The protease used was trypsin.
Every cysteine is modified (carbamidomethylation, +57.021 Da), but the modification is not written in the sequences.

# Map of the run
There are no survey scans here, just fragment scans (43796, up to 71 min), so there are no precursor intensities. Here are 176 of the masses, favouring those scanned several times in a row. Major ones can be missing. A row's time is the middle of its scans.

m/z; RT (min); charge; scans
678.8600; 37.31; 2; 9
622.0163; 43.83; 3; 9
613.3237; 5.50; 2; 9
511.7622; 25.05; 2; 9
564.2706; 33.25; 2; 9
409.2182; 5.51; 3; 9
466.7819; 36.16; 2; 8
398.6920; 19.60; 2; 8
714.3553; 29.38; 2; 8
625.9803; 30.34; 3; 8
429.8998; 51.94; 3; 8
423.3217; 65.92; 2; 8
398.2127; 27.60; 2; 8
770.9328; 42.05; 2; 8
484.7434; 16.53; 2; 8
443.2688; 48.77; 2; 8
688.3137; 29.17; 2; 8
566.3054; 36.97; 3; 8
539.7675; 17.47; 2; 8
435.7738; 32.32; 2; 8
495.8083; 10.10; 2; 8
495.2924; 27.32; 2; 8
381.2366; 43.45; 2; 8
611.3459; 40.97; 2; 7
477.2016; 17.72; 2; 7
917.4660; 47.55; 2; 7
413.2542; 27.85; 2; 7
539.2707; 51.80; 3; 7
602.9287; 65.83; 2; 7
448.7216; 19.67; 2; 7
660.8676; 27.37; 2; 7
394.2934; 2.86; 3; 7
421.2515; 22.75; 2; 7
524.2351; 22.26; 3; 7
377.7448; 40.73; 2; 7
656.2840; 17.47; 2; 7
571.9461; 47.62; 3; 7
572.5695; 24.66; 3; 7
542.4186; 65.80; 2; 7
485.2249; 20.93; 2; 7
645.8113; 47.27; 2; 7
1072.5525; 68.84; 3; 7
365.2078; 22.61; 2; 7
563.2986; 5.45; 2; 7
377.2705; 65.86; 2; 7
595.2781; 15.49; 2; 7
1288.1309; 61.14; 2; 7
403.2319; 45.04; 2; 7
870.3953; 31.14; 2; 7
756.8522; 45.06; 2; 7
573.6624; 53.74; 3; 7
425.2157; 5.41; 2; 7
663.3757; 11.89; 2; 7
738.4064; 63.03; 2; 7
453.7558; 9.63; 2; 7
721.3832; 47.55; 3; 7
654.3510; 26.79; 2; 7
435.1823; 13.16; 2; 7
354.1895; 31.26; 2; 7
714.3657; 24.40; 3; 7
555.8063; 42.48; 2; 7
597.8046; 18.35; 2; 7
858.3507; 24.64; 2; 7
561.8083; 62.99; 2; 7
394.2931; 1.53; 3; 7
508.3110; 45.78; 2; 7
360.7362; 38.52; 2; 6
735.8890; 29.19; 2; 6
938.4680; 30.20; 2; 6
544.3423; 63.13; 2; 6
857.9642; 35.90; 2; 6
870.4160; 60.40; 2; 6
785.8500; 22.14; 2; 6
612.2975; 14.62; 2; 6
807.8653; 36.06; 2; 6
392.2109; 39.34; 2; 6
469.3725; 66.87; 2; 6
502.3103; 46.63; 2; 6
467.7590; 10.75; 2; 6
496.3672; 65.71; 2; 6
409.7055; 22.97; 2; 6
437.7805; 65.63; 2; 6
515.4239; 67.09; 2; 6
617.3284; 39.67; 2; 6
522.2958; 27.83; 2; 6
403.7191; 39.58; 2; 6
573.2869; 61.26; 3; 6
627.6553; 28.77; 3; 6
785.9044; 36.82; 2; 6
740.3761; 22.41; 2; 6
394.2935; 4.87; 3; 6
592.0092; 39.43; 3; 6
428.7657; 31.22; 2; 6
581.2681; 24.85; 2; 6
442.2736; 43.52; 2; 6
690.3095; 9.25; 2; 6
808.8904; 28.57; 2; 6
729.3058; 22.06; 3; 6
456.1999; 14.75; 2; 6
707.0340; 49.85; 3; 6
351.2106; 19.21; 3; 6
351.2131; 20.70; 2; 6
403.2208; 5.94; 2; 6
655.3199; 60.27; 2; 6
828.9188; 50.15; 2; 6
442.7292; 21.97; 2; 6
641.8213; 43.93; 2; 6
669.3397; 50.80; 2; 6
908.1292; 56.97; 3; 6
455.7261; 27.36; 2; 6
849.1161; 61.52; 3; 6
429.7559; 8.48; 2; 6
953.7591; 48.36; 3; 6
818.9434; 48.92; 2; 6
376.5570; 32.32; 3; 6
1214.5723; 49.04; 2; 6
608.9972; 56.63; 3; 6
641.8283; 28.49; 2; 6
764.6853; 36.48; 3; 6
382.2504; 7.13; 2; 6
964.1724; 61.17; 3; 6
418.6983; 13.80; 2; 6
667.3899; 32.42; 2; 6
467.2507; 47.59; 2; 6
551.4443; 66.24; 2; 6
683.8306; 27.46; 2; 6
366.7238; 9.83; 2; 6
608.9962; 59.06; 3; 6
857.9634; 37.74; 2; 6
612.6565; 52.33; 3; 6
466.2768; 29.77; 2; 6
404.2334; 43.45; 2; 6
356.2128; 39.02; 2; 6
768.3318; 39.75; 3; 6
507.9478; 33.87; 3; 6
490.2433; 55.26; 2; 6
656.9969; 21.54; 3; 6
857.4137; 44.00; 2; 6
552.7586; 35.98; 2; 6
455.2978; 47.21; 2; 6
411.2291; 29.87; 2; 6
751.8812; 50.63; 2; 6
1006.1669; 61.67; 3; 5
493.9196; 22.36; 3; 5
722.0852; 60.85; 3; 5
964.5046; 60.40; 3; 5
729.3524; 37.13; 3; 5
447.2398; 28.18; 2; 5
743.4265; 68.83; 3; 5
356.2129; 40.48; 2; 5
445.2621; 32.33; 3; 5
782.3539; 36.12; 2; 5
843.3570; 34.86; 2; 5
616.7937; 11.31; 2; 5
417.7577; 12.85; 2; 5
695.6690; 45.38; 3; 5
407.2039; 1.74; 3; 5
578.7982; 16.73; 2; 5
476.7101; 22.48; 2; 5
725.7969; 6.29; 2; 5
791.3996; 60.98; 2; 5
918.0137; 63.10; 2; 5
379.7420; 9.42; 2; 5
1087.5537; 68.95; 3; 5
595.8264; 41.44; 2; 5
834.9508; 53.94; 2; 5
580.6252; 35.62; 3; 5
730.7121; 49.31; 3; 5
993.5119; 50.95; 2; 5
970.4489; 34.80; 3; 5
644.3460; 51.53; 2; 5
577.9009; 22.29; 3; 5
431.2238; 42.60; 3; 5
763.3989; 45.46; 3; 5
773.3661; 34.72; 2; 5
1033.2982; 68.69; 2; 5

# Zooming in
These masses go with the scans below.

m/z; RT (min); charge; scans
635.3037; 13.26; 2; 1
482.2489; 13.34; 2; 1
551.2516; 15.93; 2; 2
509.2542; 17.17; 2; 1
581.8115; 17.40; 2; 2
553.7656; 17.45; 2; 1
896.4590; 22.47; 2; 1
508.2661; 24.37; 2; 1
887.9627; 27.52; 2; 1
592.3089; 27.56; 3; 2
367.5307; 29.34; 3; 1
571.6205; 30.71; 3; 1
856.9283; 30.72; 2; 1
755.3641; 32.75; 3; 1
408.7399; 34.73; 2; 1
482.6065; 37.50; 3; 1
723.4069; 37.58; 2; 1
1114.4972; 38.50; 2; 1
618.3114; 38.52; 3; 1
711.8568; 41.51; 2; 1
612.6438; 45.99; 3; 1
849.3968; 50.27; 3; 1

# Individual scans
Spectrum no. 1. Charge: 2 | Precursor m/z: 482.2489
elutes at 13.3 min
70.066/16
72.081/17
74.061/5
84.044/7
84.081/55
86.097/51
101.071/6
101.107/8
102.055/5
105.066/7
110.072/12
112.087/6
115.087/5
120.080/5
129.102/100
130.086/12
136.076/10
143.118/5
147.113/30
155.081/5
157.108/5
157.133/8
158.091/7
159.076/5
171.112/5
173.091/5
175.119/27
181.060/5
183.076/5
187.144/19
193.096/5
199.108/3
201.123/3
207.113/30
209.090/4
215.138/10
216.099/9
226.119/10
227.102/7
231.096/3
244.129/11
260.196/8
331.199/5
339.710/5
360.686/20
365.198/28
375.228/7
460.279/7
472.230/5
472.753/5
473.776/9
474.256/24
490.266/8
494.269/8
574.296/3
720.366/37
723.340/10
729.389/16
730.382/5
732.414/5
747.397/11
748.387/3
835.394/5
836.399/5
Fragment assignments: y1 175.119 | y4 494.269 | y6 720.366 | y6(2+) 360.686 | y7 835.394 | b2 244.129 | y1-H2O 157.108 | y1-NH3 158.091 | b2-H2O 226.119 | b2-NH3 227.102 | a1 101.107 | imm(P) 70.066 | imm(V) 72.081 | imm(E-H2O) 84.044 | imm(K-NH3) 84.081 | imm(E) 102.055 | imm(R-NH3) 112.087 | imm(Y) 136.076 | y7 isotope 836.399
Match: KDPEYVGR (95%)

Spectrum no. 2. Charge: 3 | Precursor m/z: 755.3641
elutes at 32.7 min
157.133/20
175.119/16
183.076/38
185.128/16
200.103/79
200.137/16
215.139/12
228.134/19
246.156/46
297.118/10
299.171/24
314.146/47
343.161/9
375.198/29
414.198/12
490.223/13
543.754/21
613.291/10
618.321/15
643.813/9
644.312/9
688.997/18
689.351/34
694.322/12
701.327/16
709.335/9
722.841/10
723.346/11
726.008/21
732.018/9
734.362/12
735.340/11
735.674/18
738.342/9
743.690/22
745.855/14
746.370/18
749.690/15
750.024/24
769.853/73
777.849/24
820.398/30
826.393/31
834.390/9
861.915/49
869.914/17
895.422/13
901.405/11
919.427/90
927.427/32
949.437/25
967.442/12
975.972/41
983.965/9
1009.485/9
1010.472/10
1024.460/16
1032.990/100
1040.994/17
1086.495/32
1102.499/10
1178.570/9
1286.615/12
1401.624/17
Fragment assignments: y1 175.119 | y2 246.156 | y3 375.198 | y13(2+) 734.362 | y17(2+) 1010.472
Match: SRLYEM(ox)ELAKQHDAEAEAR selected as M+1 (50%) / something unlisted (50%)

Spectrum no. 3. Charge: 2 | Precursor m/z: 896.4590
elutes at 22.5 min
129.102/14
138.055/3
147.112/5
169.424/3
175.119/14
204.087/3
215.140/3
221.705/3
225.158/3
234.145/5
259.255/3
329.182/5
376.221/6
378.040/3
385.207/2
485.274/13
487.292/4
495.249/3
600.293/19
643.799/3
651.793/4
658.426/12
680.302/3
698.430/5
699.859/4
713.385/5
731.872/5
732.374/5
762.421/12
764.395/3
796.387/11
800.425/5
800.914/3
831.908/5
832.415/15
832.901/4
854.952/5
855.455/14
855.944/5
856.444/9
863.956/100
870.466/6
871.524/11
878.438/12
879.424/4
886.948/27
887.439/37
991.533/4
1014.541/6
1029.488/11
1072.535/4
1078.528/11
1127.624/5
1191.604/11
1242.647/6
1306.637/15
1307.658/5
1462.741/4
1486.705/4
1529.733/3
Fragment assignments: y1 175.119 | y4 487.292 | y6 762.421 | y9 1078.528 | y10 1191.604 | y11 1306.637 | y13 1462.741 | y13(2+) 731.872 | y14(2+) 796.387 | y15(2+) 831.908 | b3 329.182 | b5 485.274 | b6 600.293 | b7 713.385 | b8 800.425 | b10 1029.488 | y6-CH4SO 698.430 | y11-CH4SO 1242.647 | y14-CH4SO(2+) 764.395 | b12-H2O(2+) 643.799 | p-CH4SO(2+) 863.956 | p-H2O(2+) 886.948 | p-NH3(2+) 887.439 | internal GVDL 385.207 | y13(2+) isotope 732.374 | y15(2+) isotope 832.415
Match: KAEGVDLSNDKM(ox)ALQR selected as M+1 (99%)

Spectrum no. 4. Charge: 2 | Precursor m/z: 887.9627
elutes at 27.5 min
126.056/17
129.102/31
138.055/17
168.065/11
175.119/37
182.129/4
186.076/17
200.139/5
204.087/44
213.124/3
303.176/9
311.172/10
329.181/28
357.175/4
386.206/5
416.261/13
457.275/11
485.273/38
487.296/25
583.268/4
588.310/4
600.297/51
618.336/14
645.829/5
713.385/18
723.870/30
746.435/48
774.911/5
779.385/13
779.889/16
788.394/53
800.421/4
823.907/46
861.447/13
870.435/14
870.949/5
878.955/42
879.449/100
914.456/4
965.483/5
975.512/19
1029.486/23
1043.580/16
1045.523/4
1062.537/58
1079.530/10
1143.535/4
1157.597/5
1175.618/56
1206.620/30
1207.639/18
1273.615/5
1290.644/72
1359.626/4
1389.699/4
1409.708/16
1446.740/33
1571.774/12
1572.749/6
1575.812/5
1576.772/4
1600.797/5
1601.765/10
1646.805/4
Fragment assignments: y1 175.119 | y2 303.176 | y3 416.261 | y4 487.296 | y5 618.336 | y6 746.435 | y7 861.447 | y8 975.512 | y9 1062.537 | y10 1175.618 | y10(2+) 588.310 | y11 1290.644 | y11(2+) 645.829 | y12 1389.699 | y13 1446.740 | y13(2+) 723.870 | y14(2+) 788.394 | y15 1646.805 | y15(2+) 823.907 | b2 200.139 | b3 329.181 | b4 386.206 | b5 485.273 | b6 600.297 | b7 713.385 | b8 800.421 | b9 914.456 | b10 1029.486 | b11 1157.597 | b15 1600.797 | y9-NH3 1045.523 | y11-NH3 1273.615 | y14-H2O(2+) 779.385 | y14-NH3(2+) 779.889 | b2-H2O 182.129 | b3-H2O 311.172 | b6-NH3 583.268 | a5 457.275 | p-H2O(2+) 878.955 | p-NH3(2+) 879.449 | internal AEGV 357.175
Match: KAEGVDLSNDKMALQR (99%)

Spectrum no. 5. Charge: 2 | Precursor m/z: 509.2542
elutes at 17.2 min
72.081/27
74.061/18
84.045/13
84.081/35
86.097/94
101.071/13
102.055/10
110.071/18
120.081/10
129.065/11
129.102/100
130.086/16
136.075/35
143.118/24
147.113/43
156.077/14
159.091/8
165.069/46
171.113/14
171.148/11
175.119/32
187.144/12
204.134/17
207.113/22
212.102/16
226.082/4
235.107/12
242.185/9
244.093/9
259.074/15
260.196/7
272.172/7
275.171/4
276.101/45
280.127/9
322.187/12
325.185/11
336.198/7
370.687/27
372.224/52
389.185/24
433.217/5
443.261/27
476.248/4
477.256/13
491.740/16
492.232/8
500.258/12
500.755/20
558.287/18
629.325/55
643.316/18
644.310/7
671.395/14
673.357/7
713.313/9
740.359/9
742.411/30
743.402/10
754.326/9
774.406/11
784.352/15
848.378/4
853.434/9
Fragment assignments: y1 147.113 | y2 204.134 | y3 275.171 | y4 372.224 | y5 443.261 | y6 558.287 | y7 629.325 | y8 742.411 | b2 276.101 | b3 389.185 | y1-H2O 129.102 | y1-NH3 130.086 | y9-NH3 853.434 | b2-CH4SO 212.102 | b2-NH3 259.074 | b3-CH4SO 325.185 | p-CH4SO(2+) 477.256 | imm(Q-NH3) 84.045 | imm(K-NH3) 84.081 | imm(L/I) 86.097 | imm(Q) 101.071
Match: M(ox)QIADAPAGK (99%)

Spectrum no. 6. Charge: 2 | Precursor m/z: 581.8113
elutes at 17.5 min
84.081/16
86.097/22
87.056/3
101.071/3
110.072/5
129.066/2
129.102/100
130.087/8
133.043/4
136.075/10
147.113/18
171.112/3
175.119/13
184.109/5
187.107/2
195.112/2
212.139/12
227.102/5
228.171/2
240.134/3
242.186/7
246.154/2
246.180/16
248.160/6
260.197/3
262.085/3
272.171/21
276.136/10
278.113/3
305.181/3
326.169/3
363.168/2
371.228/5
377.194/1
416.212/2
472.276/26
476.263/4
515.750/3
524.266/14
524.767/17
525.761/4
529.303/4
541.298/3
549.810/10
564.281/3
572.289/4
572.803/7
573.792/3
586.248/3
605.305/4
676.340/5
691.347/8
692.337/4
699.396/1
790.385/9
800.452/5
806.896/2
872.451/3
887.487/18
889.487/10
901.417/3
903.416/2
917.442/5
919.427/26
Fragment assignments: y1 175.119 | y2 246.154 | y3 377.194 | y4 476.263 | y5 605.305 | y6 676.340 | y7 790.385 | y8 919.427 | y9(2+) 524.266 | b2 242.186 | b3 371.228 | y8-H2O 901.417 | y9-NH3(2+) 515.750 | p-NH3(2+) 572.289 | imm(K-NH3) 84.081 | imm(L/I) 86.097 | imm(N) 87.056 | y9(2+) isotope 524.767
Match: IKENAEVMAR selected as M+2 (99%)

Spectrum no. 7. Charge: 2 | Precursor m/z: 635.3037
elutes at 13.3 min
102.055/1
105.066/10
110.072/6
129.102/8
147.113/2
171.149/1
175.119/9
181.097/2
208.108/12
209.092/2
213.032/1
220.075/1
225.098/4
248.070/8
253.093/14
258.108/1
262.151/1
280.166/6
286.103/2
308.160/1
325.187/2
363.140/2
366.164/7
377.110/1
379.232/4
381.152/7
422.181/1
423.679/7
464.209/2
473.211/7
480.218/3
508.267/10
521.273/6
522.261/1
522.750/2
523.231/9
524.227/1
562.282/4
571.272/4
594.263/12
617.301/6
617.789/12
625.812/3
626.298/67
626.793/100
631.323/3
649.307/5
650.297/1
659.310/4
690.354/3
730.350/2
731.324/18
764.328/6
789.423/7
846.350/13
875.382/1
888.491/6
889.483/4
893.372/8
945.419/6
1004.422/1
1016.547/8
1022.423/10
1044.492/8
Fragment assignments: y1 175.119 | y2 262.151 | y3 422.181 | y4 523.231 | y5 594.263 | y6 731.324 | y6(2+) 366.164 | y7 846.350 | y7(2+) 423.679 | y8 945.419 | y8(2+) 473.211 | y9 1044.492 | y9(2+) 522.750 | y10(2+) 571.272 | b3 325.187 | y8-H2O(2+) 464.209 | b2-H2O 208.108 | b2-NH3 209.092 | b3-NH3 308.160 | b5-H2O 521.273 | b5-NH3 522.261 | b6-NH3 659.310 | b7-NH3 730.350 | p-H2O(2+) 626.298 | p-NH3(2+) 626.793 | internal CS-CO 220.075 | internal DH-CO 225.098 | internal CS 248.070 | internal DH 253.093 | imm(H) 110.072
Match: QPVVDHATCSR (99%)

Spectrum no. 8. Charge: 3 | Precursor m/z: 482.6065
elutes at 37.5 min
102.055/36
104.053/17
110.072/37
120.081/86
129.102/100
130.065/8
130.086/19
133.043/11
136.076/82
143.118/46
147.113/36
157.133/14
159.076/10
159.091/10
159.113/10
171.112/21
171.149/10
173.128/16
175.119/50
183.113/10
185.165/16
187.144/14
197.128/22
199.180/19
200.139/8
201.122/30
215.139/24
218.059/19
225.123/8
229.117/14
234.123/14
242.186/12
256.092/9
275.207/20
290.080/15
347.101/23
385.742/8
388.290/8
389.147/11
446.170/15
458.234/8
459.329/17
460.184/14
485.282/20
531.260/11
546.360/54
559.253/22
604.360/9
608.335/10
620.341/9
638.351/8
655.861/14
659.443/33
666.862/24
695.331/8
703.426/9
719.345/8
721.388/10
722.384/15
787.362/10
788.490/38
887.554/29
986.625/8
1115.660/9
Fragment assignments: y1 147.113 | y2 275.207 | y3 388.290 | y4 459.329 | y5 546.360 | y6 659.443 | y7 788.490 | y8 887.554 | y9 986.625 | y10 1115.660 | y11(2+) 638.351 | y12(2+) 666.862 | b2 171.112 | b4 460.184 | b5 559.253 | b7 787.362 | y1-H2O 129.102 | y1-NH3 130.086 | y7-H2O(2+) 385.742 | a2 143.118 | a5 531.260 | internal GCE 347.101 | internal CEV 389.147 | internal GCEV 446.170 | imm(E) 102.055 | imm(C(cam)) 133.043
Match: LGCEVVEISALKK (99%)

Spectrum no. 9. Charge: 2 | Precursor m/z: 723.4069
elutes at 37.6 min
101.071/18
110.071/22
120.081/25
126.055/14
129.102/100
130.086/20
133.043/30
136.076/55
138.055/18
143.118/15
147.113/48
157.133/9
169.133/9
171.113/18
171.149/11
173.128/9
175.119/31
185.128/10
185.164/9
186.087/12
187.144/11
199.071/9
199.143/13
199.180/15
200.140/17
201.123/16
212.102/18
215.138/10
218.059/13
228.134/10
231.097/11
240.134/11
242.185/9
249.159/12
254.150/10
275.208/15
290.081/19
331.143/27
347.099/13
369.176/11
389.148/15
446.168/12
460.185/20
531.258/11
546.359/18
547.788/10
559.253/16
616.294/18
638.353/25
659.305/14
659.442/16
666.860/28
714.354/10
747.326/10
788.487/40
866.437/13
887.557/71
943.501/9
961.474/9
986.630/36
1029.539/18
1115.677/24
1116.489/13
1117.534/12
Same neutral mass as scan 8, at another charge and at about the same time. Recurring here: that scan's y5, y6, y7, y8, y9, y10, y11(2+) and y12(2+).
Fragment assignments: y1 147.113 | y2 275.208 | y5 546.359 | y6 659.442 | y7 788.487 | y8 887.557 | y9 986.630 | y10 1115.677 | y11(2+) 638.353 | y12(2+) 666.860 | b2 171.113 | b3 331.143 | b4 460.185 | b5 559.253 | y1-H2O 129.102 | y1-NH3 130.086 | a2 143.118 | a5 531.258 | internal GCE 347.099 | internal CEV 389.148 | internal GCEV 446.168 | imm(C(cam)) 133.043
Match: LGCEVVEISALKK (99%)

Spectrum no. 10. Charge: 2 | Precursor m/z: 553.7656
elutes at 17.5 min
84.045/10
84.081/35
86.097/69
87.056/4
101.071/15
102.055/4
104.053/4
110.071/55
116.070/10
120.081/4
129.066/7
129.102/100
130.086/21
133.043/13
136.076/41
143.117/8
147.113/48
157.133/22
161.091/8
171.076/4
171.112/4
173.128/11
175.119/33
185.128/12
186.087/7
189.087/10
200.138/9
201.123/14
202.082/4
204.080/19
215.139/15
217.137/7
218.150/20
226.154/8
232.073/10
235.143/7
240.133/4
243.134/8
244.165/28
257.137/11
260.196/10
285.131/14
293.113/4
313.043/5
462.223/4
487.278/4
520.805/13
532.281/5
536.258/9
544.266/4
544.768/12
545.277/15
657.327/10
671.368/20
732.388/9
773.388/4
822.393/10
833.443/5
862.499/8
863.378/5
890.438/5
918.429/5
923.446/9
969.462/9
Fragment assignments: y1 147.113 | y2 244.165 | y7 822.393 | y8 969.462 | b2 285.131 | b7 863.378 | y1-H2O 129.102 | y1-NH3 130.086 | y2-H2O 226.154 | a2 257.137 | p-H2O(2+) 544.768 | imm(E-H2O) 84.045 | imm(K-NH3) 84.081 | imm(Q) 101.071 | imm(E) 102.055 | imm(H) 110.071 | imm(F) 120.081 | imm(Y) 136.076
Match: HFEYGTQPK (50%) / something unlisted (50%)

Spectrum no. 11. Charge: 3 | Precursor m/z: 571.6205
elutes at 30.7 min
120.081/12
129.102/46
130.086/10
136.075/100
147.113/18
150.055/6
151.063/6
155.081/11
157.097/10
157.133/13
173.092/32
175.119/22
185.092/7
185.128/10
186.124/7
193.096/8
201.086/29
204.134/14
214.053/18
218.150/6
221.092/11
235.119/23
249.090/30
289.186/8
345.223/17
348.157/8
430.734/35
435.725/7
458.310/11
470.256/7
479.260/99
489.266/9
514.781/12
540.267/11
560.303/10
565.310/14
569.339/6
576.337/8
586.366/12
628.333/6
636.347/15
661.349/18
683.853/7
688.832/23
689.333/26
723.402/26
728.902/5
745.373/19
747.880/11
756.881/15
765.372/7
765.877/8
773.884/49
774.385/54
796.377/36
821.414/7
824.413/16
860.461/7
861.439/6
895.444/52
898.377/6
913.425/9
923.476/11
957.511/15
Fragment assignments: y1 147.113 | y2 218.150 | y3 289.186 | y5 489.266 | y6 560.303 | y7 661.349 | y8 824.413 | y9 923.476 | y12(2+) 628.333 | y14(2+) 756.881 | y15(2+) 821.414 | b2 201.086 | y1-H2O 129.102 | y1-NH3 130.086 | y13-NH3(2+) 683.853 | y14-H2O(2+) 747.880 | a2 173.092 | imm(F) 120.081 | imm(Y) 136.075
Match: AEEQGFKVYTAAEAAK (99%)
Likely interfering peptide: TM(ox)VCAGGYIR, 2+, precursor 572.27. Ions: y1 175.119 | b2 249.090 | b3 348.157 | y5 565.310 | y6 636.347 | y7 796.377 | y8 895.444

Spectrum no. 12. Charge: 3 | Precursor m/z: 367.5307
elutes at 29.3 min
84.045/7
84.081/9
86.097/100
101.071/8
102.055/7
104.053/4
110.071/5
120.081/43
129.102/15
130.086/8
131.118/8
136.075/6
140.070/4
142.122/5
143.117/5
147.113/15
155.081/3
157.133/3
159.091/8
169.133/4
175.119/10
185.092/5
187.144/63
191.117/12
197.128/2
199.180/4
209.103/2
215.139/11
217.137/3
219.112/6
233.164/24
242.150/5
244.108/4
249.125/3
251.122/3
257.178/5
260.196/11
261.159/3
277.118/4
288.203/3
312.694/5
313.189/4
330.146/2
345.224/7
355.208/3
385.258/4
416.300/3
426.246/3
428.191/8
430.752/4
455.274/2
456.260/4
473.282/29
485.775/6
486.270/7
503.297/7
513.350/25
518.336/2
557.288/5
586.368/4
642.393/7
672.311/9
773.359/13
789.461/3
Fragment assignments: y1 147.113 | y3 355.208 | y4 426.246 | y5 557.288 | y6 672.311 | y7 773.359 | b2 215.139 | y1-H2O 129.102 | y1-NH3 130.086 | b2-H2O 197.128 | a2 187.144 | imm(K-NH3) 84.081 | imm(L/I) 86.097 | imm(M) 104.053 | imm(H) 110.071
Match: TIITDMAHAK (99%)

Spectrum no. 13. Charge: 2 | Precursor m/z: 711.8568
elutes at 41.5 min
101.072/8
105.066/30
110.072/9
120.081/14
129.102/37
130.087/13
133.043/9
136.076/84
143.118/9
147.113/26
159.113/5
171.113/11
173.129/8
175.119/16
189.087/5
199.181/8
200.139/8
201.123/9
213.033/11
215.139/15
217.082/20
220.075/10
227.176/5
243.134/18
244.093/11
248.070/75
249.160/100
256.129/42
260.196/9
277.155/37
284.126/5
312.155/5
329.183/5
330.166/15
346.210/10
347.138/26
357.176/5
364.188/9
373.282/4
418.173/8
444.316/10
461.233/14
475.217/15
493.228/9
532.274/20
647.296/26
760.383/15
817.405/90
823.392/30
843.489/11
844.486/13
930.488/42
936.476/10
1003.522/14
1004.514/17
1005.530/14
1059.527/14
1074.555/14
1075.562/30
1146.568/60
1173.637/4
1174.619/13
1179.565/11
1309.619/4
Fragment assignments: y1 147.113 | y3 346.210 | y4 461.233 | y5 532.274 | y6 647.296 | y7 760.383 | y8 817.405 | y9 930.488 | y10 1059.527 | y11 1146.568 | y12 1309.619 | b2 277.155 | b3 364.188 | b4 493.228 | y1-H2O 129.102 | y1-NH3 130.087 | y2-H2O 200.139 | y2-NH3 201.123 | y3-NH3 329.183 | b4-H2O 475.217 | a2 249.160 | internal LG-CO 143.118 | internal LG 171.113 | internal SE-CO 189.087 | internal EL-CO 215.139 | internal SE 217.082 | internal EL 243.134 | internal DQ 244.093 | internal SEL-H2O 312.155 | internal SEL 330.166 | internal GLDA 357.176 | imm(Q) 101.072 | imm(Y) 136.076
Match: LYSELGLDADQAK (99%)

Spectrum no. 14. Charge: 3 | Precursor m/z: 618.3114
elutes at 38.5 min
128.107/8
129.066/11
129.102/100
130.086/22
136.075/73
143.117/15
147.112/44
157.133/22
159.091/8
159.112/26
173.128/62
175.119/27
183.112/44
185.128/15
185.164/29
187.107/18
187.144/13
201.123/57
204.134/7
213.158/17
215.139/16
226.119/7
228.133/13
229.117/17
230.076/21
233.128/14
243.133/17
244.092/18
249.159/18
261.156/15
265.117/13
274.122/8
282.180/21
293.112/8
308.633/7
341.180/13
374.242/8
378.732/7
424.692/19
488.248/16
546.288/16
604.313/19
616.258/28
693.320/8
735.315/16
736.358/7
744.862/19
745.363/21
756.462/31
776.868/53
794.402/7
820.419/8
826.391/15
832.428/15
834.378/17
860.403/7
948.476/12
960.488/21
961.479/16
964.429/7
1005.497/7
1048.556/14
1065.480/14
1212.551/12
Fragment assignments: y1 147.112 | y2 261.156 | y3 374.242 | y5 546.288 | y6 693.320 | y9 964.429 | y10 1065.480 | y11 1212.551 | y14(2+) 776.868 | y15(2+) 826.391 | b2 201.123 | y1-H2O 129.102 | y1-NH3 130.086 | y15-CH4SO(2+) 794.402 | b2-H2O 183.112 | b3-H2O 282.180 | a2 173.128 | internal PDK 341.180 | internal PDKF 488.248
Match: VTVPDKFTGDVM(ox)GDLNK selected as M+1 (99%)

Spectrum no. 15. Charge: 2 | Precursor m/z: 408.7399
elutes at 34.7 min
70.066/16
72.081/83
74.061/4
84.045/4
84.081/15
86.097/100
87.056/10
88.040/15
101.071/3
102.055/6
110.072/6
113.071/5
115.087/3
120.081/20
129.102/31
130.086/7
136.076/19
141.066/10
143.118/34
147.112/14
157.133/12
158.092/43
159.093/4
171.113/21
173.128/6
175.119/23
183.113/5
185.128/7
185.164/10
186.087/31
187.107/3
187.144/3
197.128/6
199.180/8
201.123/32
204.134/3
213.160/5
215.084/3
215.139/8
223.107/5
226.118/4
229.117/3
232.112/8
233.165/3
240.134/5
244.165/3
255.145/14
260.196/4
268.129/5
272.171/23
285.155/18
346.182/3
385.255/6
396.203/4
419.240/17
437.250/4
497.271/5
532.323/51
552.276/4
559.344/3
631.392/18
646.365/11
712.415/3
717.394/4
Fragment assignments: y1 175.119 | y2 272.171 | y3 385.255 | y4 532.323 | y5 646.365 | b2 171.113 | b3 285.155 | y1-NH3 158.092 | y2-NH3 255.145 | b3-NH3 268.129 | a2 143.118 | internal AN 186.087 | imm(P) 70.066 | imm(V) 72.081 | imm(L/I) 86.097 | imm(N) 87.056 | imm(F) 120.081 | y1-NH3 isotope 159.093
Match: VANFLPR (90%)

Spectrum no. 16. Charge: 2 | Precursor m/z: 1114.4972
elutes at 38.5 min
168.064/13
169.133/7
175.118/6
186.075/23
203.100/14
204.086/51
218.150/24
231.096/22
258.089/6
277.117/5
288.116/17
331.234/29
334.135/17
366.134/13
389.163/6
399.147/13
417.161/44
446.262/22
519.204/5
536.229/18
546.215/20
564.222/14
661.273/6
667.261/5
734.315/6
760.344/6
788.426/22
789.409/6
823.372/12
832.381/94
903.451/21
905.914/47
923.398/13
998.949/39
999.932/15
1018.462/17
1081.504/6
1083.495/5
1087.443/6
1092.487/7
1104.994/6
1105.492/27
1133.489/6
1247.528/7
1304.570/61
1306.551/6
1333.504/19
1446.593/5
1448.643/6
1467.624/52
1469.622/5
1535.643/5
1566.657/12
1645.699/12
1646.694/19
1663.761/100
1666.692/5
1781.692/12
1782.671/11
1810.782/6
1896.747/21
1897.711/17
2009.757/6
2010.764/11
Fragment assignments: y2 218.150 | y3 331.234 | y4 446.262 | y7 788.426 | y8 903.451 | y9 1018.462 | y10 1133.489 | y11 1247.528 | y12 1304.570 | y13 1467.624 | y13(2+) 734.315 | y15 1663.761 | y15(2+) 832.381 | y16(2+) 905.914 | y18(2+) 998.949 | b2 231.096 | b3 288.116 | b4 417.161 | b5 564.222 | b6 661.273 | b7 760.344 | b8 923.398 | b15 1666.692 | b16 1781.692 | b17 1896.747 | y15-H2O(2+) 823.372 | b4-H2O 399.147 | b5-H2O 546.215 | a2 203.100 | a4 389.163 | a5 536.229 | p-H2O(2+) 1104.994 | p-NH3(2+) 1105.492 | internal EF 277.117
Match: TEGEFPVYGNDDDRADDIAK selected as M+1 (99%)

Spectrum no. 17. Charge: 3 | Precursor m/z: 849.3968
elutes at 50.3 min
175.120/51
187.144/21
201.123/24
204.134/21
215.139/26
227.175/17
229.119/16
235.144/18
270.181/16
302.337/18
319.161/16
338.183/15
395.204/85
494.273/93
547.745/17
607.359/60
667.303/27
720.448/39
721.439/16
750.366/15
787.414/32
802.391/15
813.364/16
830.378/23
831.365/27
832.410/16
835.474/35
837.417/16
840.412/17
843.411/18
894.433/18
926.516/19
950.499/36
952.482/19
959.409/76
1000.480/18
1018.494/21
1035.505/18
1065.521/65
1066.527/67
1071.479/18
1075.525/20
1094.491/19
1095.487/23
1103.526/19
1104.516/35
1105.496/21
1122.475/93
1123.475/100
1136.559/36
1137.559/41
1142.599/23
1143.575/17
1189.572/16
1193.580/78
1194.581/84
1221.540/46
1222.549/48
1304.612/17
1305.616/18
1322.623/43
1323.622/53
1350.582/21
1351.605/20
Fragment assignments: y1 175.120 | y2 338.183 | y3 395.204 | y4 494.273 | y5 607.359 | y6 720.448 | y7 835.474 | y8 950.499 | y9 1065.521 | y10 1136.559 | y11 1193.580 | y12 1322.623 | b2 215.139 | b6 667.303 | b7 830.378 | b8 959.409 | b9 1122.475 | b10 1221.540 | b11 1350.582 | y12-H2O 1304.612 | y12-NH3 1305.616 | b20-H2O(2+) 1094.491 | a2 187.144 | internal VE-CO 201.123 | internal LI 227.175 | internal VE 229.119 | internal IVG 270.181 | y9 isotope 1066.527 | b9 isotope 1123.475 | y10 isotope 1137.559 | y11 isotope 1194.581 | b10 isotope 1222.549 | y12 isotope 1323.622
Match: TLEGHEYEYVEGADDDLIVGYR selected as M+3 (99%)

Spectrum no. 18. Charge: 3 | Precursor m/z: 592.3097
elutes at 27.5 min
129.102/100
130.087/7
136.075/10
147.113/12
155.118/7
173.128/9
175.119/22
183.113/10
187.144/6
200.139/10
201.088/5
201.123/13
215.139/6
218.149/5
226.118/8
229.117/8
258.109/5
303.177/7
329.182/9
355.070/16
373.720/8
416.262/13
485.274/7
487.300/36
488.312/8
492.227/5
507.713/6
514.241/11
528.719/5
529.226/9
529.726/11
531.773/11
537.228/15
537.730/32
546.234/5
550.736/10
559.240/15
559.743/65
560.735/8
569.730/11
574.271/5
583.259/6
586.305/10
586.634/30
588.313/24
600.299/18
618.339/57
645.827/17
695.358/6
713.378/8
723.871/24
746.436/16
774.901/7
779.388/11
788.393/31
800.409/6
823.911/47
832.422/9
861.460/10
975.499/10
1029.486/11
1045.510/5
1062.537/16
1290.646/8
The same neutral mass as scan 4, in a different charge state and at about the same time. Recurring here: scan 4's y8, y9, y10(2+), y11, y11(2+), y13(2+), y14(2+) and y15(2+).
Fragment assignments: y1 175.119 | y2 303.177 | y3 416.262 | y4 487.300 | y5 618.339 | y6 746.436 | y6(2+) 373.720 | y7 861.460 | y8 975.499 | y9 1062.537 | y9(2+) 531.773 | y10(2+) 588.313 | y11 1290.646 | y11(2+) 645.827 | y12(2+) 695.358 | y13(2+) 723.871 | y14(2+) 788.393 | y15(2+) 823.911 | b2 200.139 | b3 329.182 | b5 485.274 | b6 600.299 | b7 713.378 | b8 800.409 | b10 1029.486 | y9-NH3 1045.510 | y14-H2O(2+) 779.388 | b2-NH3 183.113 | p-H2O(3+) 586.305 | p-NH3(3+) 586.634 | internal LS-CO 173.128 | internal AE 201.088 | internal LS 201.123 | internal DL 229.117 | internal AEG 258.109
Match: KAEGVDLSNDKMALQR (99%)

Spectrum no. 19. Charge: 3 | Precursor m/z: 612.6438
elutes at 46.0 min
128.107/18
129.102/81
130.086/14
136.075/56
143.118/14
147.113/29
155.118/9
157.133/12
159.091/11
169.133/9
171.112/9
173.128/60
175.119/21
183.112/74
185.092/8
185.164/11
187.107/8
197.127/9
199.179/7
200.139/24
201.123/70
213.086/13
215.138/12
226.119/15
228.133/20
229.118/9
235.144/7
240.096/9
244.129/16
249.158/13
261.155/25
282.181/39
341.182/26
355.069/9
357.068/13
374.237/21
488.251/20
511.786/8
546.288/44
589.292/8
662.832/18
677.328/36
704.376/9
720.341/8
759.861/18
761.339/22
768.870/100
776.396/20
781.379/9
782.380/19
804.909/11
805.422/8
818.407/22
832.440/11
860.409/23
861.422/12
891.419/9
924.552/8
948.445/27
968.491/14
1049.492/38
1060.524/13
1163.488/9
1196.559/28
Fragment assignments: y1 147.113 | y2 261.155 | y3 374.237 | y5 546.288 | y6 677.328 | y7 776.396 | y8 891.419 | y9 948.445 | y10 1049.492 | y11 1196.559 | y12(2+) 662.832 | y13(2+) 720.341 | y14(2+) 768.870 | y15(2+) 818.407 | b2 201.123 | b10 1060.524 | y1-H2O 129.102 | y1-NH3 130.086 | y2-NH3 244.129 | y14-H2O(2+) 759.861 | y16-NH3(2+) 860.409 | b2-H2O 183.112 | b3-H2O 282.181 | a2 173.128 | internal VP-CO 169.133 | internal PD-CO 185.092 | internal VP 197.127 | internal LN-CO 200.139 | internal PD 213.086 | internal LN 228.133 | internal DL 229.118 | internal PDK 341.182 | internal PDKF 488.251
Match: VTVPDKFTGDVMGDLNK (99%)

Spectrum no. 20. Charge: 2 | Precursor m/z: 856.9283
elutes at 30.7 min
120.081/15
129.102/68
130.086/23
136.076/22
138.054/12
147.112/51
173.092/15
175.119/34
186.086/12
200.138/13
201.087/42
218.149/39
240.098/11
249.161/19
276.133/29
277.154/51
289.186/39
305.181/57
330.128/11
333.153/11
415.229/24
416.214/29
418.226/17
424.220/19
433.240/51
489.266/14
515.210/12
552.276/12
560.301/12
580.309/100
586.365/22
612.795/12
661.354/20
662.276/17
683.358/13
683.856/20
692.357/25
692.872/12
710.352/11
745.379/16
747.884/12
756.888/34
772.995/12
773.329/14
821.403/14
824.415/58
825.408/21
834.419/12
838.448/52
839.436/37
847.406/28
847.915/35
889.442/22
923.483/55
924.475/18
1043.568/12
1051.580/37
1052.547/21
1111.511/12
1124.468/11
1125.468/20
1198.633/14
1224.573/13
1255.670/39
Same neutral mass as scan 11, at another charge and at about the same time. Shared peaks include that scan's y3, y5, y6, y7, y8, y9, y14(2+) and y15(2+).
Fragment assignments: y1 147.112 | y2 218.149 | y3 289.186 | y4 418.226 | y5 489.266 | y6 560.301 | y7 661.354 | y8 824.415 | y9 923.483 | y10 1051.580 | y11 1198.633 | y12 1255.670 | y13(2+) 692.357 | y14(2+) 756.888 | y15(2+) 821.403 | b2 201.087 | b3 330.128 | b5 515.210 | b6 662.276 | b8 889.442 | b11 1224.573 | b11(2+) 612.795 | y1-H2O 129.102 | y1-NH3 130.086 | y2-H2O 200.138 | y13-H2O(2+) 683.358 | y13-NH3(2+) 683.856 | y14-H2O(2+) 747.884 | a2 173.092 | p-H2O(2+) 847.915 | internal QG 186.086 | internal QGF 333.153 | imm(F) 120.081 | imm(Y) 136.076
Match: AEEQGFKVYTAAEAAK (99%)

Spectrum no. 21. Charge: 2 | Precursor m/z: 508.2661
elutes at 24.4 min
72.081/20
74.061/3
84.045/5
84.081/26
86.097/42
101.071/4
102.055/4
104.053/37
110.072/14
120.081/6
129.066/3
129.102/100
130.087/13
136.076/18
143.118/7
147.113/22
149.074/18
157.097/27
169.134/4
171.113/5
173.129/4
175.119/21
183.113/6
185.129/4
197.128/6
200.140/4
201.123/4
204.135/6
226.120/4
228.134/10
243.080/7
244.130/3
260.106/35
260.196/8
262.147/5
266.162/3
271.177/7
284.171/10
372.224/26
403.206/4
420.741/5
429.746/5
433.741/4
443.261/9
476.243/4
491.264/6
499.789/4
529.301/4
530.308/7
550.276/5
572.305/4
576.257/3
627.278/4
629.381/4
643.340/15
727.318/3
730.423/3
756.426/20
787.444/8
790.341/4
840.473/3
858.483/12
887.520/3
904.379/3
Fragment assignments: nothing assigned
Match: unidentified

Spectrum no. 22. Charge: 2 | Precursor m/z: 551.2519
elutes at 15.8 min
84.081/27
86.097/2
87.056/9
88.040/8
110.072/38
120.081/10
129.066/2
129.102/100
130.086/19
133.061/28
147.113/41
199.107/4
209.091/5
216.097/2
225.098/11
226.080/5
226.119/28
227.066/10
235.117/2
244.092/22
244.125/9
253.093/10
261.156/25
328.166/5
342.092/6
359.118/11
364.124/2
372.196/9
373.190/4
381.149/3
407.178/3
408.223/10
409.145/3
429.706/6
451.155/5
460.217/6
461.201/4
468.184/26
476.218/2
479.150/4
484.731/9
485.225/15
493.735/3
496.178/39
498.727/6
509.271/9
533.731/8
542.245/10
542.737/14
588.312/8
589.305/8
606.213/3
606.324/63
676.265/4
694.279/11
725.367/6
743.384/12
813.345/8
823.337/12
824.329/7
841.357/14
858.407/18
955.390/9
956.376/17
Fragment assignments: y1 147.113 | y2 261.156 | y3 408.223 | y4 509.271 | y5 606.324 | y6 743.384 | y6(2+) 372.196 | y7 858.407 | y7(2+) 429.706 | y8(2+) 493.735 | b2 244.092 | b3 359.118 | b4 496.178 | b6 694.279 | b8 955.390 | y1-H2O 129.102 | y1-NH3 130.086 | y2-NH3 244.125 | y5-H2O 588.312 | y6-H2O 725.367 | y8-H2O(2+) 484.731 | y8-NH3(2+) 485.225 | b2-H2O 226.080 | b2-NH3 227.066 | b3-NH3 342.092 | b4-NH3 479.150 | b6-H2O 676.265 | b7-H2O 823.337 | b7-NH3 824.329 | a1 88.040 | a2 216.097 | a4 468.184 | p-H2O(2+) 542.245 | p-NH3(2+) 542.737 | internal PT 199.107 | internal DH-CO 225.098 | internal HP 235.117 | internal DH 253.093 | internal QDH 381.149 | internal PTFN 460.217 | imm(K-NH3) 84.081 | imm(N) 87.056 | imm(H) 110.072 | imm(F) 120.081
Match: DQDHPTFNK (99%)

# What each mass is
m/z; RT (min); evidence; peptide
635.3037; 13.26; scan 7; QPVVDHATCSR
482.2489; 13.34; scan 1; KDPEYVGR
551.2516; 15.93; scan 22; DQDHPTFNK
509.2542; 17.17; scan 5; M(ox)QIADAPAGK
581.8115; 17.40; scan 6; IKENAEVMAR selected as M+2
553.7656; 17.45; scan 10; HFEYGTQPK (uncertain)
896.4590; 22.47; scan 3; KAEGVDLSNDKM(ox)ALQR selected as M+1
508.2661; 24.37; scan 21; no label
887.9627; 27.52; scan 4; KAEGVDLSNDKMALQR
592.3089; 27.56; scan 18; KAEGVDLSNDKMALQR
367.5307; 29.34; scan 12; TIITDMAHAK
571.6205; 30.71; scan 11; AEEQGFKVYTAAEAAK
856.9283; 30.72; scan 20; AEEQGFKVYTAAEAAK
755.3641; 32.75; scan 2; SRLYEM(ox)ELAKQHDAEAEAR selected as M+1 (uncertain)
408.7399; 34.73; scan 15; VANFLPR
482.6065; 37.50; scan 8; LGCEVVEISALKK
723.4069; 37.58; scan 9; LGCEVVEISALKK
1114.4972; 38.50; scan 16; TEGEFPVYGNDDDRADDIAK selected as M+1
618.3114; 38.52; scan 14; VTVPDKFTGDVM(ox)GDLNK selected as M+1
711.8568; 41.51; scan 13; LYSELGLDADQAK
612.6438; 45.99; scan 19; VTVPDKFTGDVMGDLNK
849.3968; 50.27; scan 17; TLEGHEYEYVEGADDDLIVGYR selected as M+3